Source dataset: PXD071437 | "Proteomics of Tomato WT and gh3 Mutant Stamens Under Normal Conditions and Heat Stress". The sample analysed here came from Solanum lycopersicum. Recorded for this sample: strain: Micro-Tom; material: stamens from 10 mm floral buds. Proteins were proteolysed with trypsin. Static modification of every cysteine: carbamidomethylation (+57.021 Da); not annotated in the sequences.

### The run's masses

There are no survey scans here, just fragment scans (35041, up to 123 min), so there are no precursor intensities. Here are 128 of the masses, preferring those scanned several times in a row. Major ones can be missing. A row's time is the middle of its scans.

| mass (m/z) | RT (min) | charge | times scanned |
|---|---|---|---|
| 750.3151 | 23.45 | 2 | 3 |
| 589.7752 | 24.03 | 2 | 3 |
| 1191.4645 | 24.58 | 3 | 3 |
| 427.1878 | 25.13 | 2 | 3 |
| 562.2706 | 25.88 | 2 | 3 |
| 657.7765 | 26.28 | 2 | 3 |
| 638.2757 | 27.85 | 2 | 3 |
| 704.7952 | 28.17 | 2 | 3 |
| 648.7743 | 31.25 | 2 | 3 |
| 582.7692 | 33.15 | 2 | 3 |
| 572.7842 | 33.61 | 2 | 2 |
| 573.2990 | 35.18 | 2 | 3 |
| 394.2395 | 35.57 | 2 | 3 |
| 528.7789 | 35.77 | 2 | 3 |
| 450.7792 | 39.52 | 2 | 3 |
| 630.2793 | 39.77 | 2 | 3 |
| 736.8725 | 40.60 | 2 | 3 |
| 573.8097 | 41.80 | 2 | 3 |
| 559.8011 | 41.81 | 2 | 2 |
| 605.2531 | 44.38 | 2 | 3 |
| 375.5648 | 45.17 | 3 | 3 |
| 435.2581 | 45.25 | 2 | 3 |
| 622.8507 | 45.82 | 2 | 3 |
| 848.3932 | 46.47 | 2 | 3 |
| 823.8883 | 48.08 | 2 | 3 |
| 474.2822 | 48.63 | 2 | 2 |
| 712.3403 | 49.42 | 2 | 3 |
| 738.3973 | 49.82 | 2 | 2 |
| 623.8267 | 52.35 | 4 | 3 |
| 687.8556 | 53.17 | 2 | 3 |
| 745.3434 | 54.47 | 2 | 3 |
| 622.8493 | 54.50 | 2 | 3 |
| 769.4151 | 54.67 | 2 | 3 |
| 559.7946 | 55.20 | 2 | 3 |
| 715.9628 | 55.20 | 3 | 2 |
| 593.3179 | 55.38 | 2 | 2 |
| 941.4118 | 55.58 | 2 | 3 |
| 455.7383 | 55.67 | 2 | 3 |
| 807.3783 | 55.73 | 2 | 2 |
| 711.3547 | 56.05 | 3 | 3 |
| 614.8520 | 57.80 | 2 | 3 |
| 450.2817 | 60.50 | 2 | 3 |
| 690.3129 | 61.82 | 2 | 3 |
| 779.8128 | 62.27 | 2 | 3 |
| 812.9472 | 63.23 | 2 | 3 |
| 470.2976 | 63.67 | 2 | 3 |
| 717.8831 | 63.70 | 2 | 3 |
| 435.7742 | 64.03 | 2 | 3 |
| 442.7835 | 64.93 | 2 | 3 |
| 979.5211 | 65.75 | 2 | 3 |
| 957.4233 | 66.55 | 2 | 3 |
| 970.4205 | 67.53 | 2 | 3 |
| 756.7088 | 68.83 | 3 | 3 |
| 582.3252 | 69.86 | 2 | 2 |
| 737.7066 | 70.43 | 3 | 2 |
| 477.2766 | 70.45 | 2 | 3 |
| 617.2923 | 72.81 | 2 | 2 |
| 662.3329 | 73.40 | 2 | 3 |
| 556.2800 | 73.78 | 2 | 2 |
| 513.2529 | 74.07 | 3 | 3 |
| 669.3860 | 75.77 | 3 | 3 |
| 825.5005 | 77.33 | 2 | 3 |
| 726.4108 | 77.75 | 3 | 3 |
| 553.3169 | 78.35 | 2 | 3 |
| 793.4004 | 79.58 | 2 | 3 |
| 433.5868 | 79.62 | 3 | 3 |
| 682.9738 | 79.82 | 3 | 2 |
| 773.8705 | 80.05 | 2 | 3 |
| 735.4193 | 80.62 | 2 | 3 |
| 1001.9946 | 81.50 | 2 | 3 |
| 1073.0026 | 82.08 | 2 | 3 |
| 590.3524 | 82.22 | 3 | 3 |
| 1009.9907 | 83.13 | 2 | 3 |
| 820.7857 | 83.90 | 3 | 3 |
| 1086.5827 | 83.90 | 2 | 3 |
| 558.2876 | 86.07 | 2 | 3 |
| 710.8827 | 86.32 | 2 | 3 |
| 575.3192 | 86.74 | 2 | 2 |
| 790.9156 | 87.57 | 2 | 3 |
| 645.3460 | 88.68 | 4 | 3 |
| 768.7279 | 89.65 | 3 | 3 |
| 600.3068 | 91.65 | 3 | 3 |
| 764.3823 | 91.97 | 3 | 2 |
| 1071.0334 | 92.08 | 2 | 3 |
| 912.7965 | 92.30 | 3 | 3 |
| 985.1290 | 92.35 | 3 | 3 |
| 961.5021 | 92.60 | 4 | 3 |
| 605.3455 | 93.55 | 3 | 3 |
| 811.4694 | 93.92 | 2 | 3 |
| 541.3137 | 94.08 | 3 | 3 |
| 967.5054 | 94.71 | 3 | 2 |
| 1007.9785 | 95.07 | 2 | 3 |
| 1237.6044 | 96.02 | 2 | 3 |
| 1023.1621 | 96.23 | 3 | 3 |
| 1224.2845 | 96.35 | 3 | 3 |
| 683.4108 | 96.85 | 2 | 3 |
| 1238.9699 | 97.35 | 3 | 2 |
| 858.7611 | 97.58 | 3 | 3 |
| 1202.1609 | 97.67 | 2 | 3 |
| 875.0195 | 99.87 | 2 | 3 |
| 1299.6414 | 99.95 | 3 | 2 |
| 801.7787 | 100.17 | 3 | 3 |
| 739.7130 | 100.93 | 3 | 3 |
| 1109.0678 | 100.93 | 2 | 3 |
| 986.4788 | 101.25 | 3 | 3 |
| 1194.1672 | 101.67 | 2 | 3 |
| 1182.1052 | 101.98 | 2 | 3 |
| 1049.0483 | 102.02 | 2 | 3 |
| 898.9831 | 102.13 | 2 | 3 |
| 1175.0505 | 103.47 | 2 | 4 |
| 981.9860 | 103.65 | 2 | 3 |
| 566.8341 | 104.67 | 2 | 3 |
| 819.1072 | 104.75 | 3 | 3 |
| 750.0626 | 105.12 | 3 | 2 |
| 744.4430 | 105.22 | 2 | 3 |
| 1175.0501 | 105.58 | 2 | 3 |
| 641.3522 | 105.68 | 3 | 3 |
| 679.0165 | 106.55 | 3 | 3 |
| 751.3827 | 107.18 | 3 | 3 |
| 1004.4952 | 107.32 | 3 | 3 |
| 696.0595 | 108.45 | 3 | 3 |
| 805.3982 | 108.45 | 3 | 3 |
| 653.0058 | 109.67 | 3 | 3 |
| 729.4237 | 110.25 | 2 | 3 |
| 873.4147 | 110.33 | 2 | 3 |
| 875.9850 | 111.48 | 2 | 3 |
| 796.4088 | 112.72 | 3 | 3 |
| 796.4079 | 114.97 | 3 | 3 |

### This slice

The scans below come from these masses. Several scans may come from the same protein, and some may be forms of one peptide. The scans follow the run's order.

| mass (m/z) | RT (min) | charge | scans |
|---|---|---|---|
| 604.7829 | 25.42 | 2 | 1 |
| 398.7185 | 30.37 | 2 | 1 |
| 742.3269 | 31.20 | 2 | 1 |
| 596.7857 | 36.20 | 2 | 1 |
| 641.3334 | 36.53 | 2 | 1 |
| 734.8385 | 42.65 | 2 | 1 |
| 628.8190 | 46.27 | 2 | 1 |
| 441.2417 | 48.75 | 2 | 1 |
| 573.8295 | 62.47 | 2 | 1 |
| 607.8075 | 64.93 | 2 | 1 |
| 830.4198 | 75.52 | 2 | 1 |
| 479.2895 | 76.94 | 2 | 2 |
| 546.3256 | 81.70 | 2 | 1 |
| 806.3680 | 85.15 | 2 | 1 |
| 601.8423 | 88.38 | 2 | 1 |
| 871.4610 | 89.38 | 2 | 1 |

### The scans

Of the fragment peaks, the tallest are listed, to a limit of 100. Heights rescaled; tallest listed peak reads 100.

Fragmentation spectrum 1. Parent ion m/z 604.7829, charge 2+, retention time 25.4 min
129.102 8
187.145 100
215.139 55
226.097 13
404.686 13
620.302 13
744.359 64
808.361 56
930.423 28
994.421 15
Likeliest peptide: TLADPSQM(+15.99)SSR
Reliability: weak, 60%
Assignments:
- y7, 808.361
- y7²⁺, 404.686
- y9, 994.421
- b2, 215.139
- y7-CH4SO, 744.359
- y9-CH4SO, 930.423
- a2, 187.145

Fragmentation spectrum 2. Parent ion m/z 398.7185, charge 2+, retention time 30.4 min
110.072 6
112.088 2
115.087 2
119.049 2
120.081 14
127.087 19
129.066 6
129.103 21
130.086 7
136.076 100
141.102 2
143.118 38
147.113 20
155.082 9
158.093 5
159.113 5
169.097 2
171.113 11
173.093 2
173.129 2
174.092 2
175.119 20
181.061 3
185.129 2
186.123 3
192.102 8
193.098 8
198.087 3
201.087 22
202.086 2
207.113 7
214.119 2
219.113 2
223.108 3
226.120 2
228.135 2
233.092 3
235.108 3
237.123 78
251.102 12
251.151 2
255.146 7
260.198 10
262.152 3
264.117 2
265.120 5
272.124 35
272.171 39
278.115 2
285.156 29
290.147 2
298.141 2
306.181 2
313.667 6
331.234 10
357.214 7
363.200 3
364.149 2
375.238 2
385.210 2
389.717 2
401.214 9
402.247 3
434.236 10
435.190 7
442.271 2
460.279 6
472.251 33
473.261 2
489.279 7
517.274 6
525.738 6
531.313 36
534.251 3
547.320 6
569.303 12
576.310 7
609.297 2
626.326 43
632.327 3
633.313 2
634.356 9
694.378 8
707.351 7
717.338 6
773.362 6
Likeliest peptide: GLGPAEPR
Reliability: very strong, 99%
Assignments:
- y1, 175.119
- y2, 272.171
- y3, 401.214
- y4, 472.251
- y5, 569.303
- y5²⁺, 285.156
- y6, 626.326
- y6²⁺, 313.667
- b2, 171.113
- b3, 228.135
- y1-NH3, 158.093
- y2-NH3, 255.146
- y6-NH3, 609.297
- a2, 143.118
- prec-H2O²⁺, 389.717
- int GPA, 226.120
- int PAE, 298.141
- imm. R-NH3, 112.088

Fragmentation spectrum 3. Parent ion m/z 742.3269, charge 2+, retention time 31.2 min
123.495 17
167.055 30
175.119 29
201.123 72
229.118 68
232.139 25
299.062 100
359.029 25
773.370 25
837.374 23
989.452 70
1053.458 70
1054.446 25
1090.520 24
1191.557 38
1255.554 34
Likeliest peptide: VETTSEDEM(+15.99)TIGR
Reliability: moderate, 75%
Assignments:
- y1, 175.119
- y2, 232.139
- y7, 837.374
- y9, 1053.458
- y11, 1255.554
- b2, 229.118
- y9-CH4SO, 989.452
- a2, 201.123

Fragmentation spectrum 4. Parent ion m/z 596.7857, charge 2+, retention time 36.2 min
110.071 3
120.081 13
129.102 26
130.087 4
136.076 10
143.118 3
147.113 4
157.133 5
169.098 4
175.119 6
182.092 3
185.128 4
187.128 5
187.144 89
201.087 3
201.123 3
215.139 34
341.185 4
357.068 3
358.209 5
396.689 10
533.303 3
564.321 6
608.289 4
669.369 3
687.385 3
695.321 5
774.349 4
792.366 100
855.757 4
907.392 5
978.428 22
Likeliest peptide: TLADPSQMSSR
Reliability: very strong, 99%
Assignments:
- y1, 175.119
- y5, 608.289
- y6, 695.321
- y7, 792.366
- y7²⁺, 396.689
- y8, 907.392
- y9, 978.428
- b2, 215.139
- y7-H2O, 774.349
- a2, 187.144
- int LA-CO, 157.133
- int LA, 185.128

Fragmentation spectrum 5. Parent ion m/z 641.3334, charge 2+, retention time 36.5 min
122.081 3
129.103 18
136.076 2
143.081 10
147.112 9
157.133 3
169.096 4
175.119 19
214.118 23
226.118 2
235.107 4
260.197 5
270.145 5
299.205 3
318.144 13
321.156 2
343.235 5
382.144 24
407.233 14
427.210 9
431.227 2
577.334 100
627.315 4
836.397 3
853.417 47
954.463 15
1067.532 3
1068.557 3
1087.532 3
Likeliest peptide: AAALTPESHLDR picked at isotope +1
Reliability: very strong, 99%
Assignments:
- y1, 175.119
- y5, 627.315
- y7, 853.417
- y7²⁺, 427.210
- y8, 954.463
- y9, 1067.532
- b2, 143.081
- b3, 214.118
- y7-NH3, 836.397

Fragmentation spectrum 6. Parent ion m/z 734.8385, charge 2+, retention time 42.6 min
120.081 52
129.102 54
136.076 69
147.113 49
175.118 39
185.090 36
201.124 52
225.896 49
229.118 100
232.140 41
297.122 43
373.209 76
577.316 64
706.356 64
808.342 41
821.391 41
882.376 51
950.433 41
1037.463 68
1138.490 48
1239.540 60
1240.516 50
Likeliest peptide: VETTSEDEMTIGR picked at isotope +1
Reliability: very strong, 99%
Assignments:
- y1, 175.118
- y2, 232.140
- y5, 577.316
- y6, 706.356
- y7, 821.391
- y8, 950.433
- y9, 1037.463
- y10, 1138.490
- y11, 1239.540
- b2, 229.118
- a2, 201.124

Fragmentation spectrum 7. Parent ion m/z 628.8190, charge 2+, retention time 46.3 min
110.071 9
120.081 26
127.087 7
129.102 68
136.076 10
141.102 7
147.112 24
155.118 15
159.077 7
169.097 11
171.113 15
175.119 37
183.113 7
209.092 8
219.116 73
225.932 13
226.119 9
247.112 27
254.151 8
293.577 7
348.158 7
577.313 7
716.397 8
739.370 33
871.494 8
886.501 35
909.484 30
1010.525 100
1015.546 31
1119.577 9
Likeliest peptide: M(+15.99)VTGISTYNVR
Reliability: moderate, 80%
Assignments:
- y1, 175.119
- y6, 739.370
- y8, 909.484
- y9, 1010.525
- b2, 247.112
- b3, 348.158
- b2-CH4SO, 183.113
- a2, 219.116
- int TG, 159.077
- int GI, 171.113
- imm. Y, 136.076

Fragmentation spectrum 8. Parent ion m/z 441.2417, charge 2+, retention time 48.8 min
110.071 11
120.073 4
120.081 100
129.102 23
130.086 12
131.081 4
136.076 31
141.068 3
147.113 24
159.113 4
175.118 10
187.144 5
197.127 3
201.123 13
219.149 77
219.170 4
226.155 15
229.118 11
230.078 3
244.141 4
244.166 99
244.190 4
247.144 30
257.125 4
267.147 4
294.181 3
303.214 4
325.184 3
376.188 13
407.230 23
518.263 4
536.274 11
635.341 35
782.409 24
Likeliest peptide: VFVEYPK
Reliability: very strong, 99%
Assignments:
- y1, 147.113
- y2, 244.166
- y3, 407.230
- y4, 536.274
- y5, 635.341
- y6, 782.409
- b2, 247.144
- y1-H2O, 129.102
- y1-NH3, 130.086
- y2-H2O, 226.155
- y4-H2O, 518.263
- a2, 219.149
- int VE-CO, 201.123
- int VE, 229.118
- int FVE, 376.188
- imm. F, 120.081
- imm. Y, 136.076

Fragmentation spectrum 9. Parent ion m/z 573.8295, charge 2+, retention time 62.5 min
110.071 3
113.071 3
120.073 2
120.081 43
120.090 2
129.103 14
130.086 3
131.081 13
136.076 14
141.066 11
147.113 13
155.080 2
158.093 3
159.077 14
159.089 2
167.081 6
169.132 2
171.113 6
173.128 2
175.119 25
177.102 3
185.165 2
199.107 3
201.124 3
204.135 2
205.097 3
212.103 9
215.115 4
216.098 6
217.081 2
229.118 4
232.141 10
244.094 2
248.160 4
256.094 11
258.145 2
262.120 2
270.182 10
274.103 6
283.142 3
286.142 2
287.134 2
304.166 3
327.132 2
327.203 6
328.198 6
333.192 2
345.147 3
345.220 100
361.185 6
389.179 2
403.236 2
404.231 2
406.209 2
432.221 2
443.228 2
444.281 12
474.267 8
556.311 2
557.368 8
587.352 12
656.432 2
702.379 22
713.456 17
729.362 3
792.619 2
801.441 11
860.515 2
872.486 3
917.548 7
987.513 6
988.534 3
Likeliest peptide: ASAGFGVIVPTK
Reliability: very strong, 99%
Assignments:
- y1, 147.113
- y2, 248.160
- y4, 444.281
- y5, 557.368
- y6, 656.432
- y7, 713.456
- y8, 860.515
- y9, 917.548
- b2, 159.077
- b4, 287.134
- y1-H2O, 129.103
- y1-NH3, 130.086
- y3-H2O, 327.203
- b2-H2O, 141.066
- b3-H2O, 212.103
- a2, 131.081
- int SAG, 216.098
- int GFG, 262.120
- int GVI, 270.182
- int FGV, 304.166
- int GFGV, 361.185
- imm. F, 120.081

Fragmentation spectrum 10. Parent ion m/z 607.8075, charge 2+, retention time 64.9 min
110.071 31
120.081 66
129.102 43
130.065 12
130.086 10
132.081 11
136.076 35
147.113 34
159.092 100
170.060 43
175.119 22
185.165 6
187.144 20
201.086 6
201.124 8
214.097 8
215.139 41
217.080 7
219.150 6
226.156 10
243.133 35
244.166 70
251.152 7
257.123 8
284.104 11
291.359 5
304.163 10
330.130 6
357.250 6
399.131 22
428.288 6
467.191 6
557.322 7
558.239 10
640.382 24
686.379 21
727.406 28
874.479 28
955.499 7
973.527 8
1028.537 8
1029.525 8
Likeliest peptide: WNDIEEALPK
Reliability: very strong, 99%
Assignments:
- y1, 147.113
- y2, 244.166
- y3, 357.250
- y4, 428.288
- y6, 686.379
- y1-H2O, 129.102
- y1-NH3, 130.086
- y2-H2O, 226.156
- b2-NH3, 284.104
- b3-NH3, 399.131
- int EEA, 330.130
- imm. W, 159.092

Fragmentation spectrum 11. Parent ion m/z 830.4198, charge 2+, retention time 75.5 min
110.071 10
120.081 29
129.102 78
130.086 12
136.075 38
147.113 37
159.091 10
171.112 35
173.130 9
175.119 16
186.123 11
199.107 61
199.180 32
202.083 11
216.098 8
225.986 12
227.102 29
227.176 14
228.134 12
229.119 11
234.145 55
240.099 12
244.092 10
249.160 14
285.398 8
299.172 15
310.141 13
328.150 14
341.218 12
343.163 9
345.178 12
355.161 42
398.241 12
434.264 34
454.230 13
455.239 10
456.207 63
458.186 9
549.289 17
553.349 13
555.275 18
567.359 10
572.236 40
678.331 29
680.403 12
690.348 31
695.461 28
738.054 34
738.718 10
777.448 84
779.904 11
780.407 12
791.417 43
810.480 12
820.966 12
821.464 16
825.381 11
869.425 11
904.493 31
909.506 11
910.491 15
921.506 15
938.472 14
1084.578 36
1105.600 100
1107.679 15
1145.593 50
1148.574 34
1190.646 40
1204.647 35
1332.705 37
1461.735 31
Likeliest peptide: TPEQVSNILEDSLSK
Reliability: strong, 90%
Assignments:
- y1, 147.113
- y2, 234.145
- y4, 434.264
- y5, 549.289
- y6, 678.331
- y7, 791.417
- y8, 904.493
- y11, 1204.647
- y12, 1332.705
- y13, 1461.735
- y14²⁺, 779.904
- b2, 199.107
- b3, 328.150
- b4, 456.207
- b5, 555.275
- b8, 869.425
- y1-H2O, 129.102
- y1-NH3, 130.086
- b3-H2O, 310.141
- a2, 171.112
- int NIL, 341.218
- int PEQ, 355.161
- int PEQV, 454.230
- y14²⁺ iso1, 780.407

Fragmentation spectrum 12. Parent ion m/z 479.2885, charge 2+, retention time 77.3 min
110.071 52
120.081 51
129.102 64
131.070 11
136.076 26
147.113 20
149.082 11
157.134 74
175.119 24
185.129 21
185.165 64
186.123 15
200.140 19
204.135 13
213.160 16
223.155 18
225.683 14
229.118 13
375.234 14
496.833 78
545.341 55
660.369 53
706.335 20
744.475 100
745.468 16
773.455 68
Likeliest peptide: ALLDGILSR
Reliability: strong, 90%
Assignments:
- y1, 175.119
- y3, 375.234
- y5, 545.341
- y6, 660.369
- y7, 773.455
- b2, 185.129
- a2, 157.134

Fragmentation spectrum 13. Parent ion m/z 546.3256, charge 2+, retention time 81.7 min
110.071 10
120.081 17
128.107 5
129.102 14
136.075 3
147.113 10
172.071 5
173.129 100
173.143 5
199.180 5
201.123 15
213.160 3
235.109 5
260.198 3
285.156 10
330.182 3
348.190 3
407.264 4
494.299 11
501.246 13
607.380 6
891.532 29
Likeliest peptide: TVGNIISFIK
Reliability: very strong, 99%
Assignments:
- y1, 147.113
- y2, 260.198
- y3, 407.264
- y4, 494.299
- y5, 607.380
- y8, 891.532
- b2, 201.123
- y1-H2O, 129.102
- a2, 173.129
- int GN, 172.071
- int SF, 235.109
- int GNI, 285.156
- int ISF-H2O, 330.182
- int ISF, 348.190
- imm. F, 120.081

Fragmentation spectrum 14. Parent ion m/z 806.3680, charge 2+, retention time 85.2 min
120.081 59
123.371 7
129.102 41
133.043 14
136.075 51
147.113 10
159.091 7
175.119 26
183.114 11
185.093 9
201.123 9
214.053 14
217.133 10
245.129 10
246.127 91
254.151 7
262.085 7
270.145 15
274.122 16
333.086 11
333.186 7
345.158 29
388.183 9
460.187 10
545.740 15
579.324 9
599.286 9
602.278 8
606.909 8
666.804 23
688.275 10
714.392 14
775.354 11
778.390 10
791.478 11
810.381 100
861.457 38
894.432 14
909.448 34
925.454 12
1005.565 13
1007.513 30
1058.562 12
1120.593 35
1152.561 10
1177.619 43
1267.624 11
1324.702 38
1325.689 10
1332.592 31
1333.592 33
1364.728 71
Likeliest peptide: CLADGWVPNFSSMK
Reliability: very strong, 99%
Assignments:
- y1, 147.113
- y5, 599.286
- y7, 810.381
- y8, 909.448
- y10, 1152.561
- b2, 274.122
- b3, 345.158
- b4, 460.187
- y1-H2O, 129.102
- a1, 133.043
- a2, 246.127
- imm. F, 120.081
- imm. W, 159.091

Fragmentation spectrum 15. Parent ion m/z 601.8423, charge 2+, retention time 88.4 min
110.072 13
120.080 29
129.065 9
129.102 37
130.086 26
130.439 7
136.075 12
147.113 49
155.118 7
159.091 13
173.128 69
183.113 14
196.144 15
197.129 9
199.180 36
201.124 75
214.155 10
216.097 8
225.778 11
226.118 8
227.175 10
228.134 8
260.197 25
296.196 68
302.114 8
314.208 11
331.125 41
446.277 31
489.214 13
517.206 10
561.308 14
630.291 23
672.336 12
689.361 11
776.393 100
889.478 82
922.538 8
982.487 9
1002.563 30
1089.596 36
Likeliest peptide: LSLLSQDWLK
Reliability: very strong, 99%
Assignments:
- y1, 147.113
- y2, 260.197
- y3, 446.277
- y4, 561.308
- y5, 689.361
- y6, 776.393
- y7, 889.478
- y8, 1002.563
- y9, 1089.596
- b2, 201.124
- b3, 314.208
- y1-H2O, 129.102
- y1-NH3, 130.086
- y5-NH3, 672.336
- b2-H2O, 183.113
- b3-H2O, 296.196
- a2, 173.128
- int LL-CO, 199.180
- int SQ, 216.097
- int LL, 227.175
- int DW, 302.114
- int SQD, 331.125
- int SQDW, 517.206
- imm. W, 159.091

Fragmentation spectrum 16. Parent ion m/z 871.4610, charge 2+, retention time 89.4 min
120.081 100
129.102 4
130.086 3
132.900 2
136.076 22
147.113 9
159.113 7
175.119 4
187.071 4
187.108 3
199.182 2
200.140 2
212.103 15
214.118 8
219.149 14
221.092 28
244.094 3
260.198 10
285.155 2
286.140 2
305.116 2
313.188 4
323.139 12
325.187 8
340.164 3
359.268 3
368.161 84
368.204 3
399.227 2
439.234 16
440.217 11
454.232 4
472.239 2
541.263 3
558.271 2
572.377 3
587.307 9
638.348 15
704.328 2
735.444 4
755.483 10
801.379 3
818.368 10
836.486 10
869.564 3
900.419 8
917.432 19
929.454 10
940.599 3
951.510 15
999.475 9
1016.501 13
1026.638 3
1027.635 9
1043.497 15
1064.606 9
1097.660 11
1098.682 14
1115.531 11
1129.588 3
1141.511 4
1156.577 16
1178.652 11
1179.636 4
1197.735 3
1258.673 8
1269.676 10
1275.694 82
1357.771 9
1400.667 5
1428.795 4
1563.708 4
Likeliest peptide: YGFVPNLDTYNVVIK
Reliability: very strong, 99%
Assignments:
- y1, 147.113
- y2, 260.198
- y3, 359.268
- y5, 572.377
- y6, 735.444
- y7, 836.486
- y8, 951.510
- y9, 1064.606
- y10, 1178.652
- y11, 1275.694
- y11²⁺, 638.348
- b2, 221.092
- b3, 368.161
- y1-H2O, 129.102
- y1-NH3, 130.086
- y11-NH3, 1258.673
- a3, 340.164
- int PN, 212.103
- int NV, 214.118
- int NVV, 313.188
- int PNL, 325.187
- int PNLD, 440.217
- int PNLDT, 541.263
- int PNLDTY, 704.328
- imm. F, 120.081
- imm. Y, 136.076

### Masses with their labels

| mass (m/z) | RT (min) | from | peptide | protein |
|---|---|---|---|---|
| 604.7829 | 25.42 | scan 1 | TLADPSQM(+15.99)SSR (uncertain) | Bacterial surface antigen (D15) domain-containing protein (A0A3Q7G9C8), if the peptide is right |
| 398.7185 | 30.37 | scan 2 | GLGPAEPR | Bacterial surface antigen (D15) domain-containing protein (A0A3Q7G9C8) |
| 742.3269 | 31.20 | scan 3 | VETTSEDEM(+15.99)TIGR (uncertain) | Uncharacterized protein (A0A3Q7HQH1), if the peptide is right |
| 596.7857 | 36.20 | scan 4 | TLADPSQMSSR | Bacterial surface antigen (D15) domain-containing protein (A0A3Q7G9C8) |
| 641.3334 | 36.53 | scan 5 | AAALTPESHLDR picked at isotope +1 | Pentacotripeptide-repeat region of PRORP domain-containing protein (A0A3Q7IAM2) |
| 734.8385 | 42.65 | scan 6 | VETTSEDEMTIGR picked at isotope +1 | Uncharacterized protein (A0A3Q7HQH1) |
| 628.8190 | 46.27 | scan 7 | M(+15.99)VTGISTYNVR (uncertain) | Pentacotripeptide-repeat region of PRORP domain-containing protein (A0A3Q7IAM2), if the peptide is right |
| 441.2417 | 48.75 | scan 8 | VFVEYPK | Pentacotripeptide-repeat region of PRORP domain-containing protein (A0A3Q7IAM2) |
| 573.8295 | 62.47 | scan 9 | ASAGFGVIVPTK | Bacterial surface antigen (D15) domain-containing protein (A0A3Q7G9C8) |
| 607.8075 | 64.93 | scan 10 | WNDIEEALPK | Pentacotripeptide-repeat region of PRORP domain-containing protein (A0A3Q7IAM2) |
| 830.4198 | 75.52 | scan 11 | TPEQVSNILEDSLSK | Uncharacterized protein (A0A3Q7HQH1) |
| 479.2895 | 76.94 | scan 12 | ALLDGILSR | Pentacotripeptide-repeat region of PRORP domain-containing protein (A0A3Q7IAM2) |
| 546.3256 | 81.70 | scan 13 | TVGNIISFIK | Uncharacterized protein (A0A3Q7HQH1) |
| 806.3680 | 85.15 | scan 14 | CLADGWVPNFSSMK | Pentacotripeptide-repeat region of PRORP domain-containing protein (A0A3Q7IAM2) |
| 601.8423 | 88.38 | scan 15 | LSLLSQDWLK | Bacterial surface antigen (D15) domain-containing protein (A0A3Q7G9C8) |
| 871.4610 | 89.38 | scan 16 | YGFVPNLDTYNVVIK | Pentacotripeptide-repeat region of PRORP domain-containing protein (A0A3Q7IAM2) |

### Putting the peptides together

- Scans 2, 4, 9 and 15: 4 peptides of Bacterial surface antigen (D15) domain-containing protein (A0A3Q7G9C8). These scans cover residues 164-173, 204-214, 339-346 and 426-437 of its 469 residues. Scan 1 may belong here too.
- Scans 5, 8, 10, 12, 14 and 16: 6 peptides of Pentacotripeptide-repeat region of PRORP domain-containing protein (LOC101257607, A0A3Q7IAM2). These scans cover residues 64-75, 167-173, 175-189, 272-280, 347-360 and 393-402 of its 402 residues. Scan 7 may belong here too.
- Scans 6, 11 and 13: 3 peptides of Uncharacterized protein (LOC101247356, A0A3Q7HQH1). These scans cover residues 53-67 and 290-312 of its 424 residues. Scan 3 may belong here too.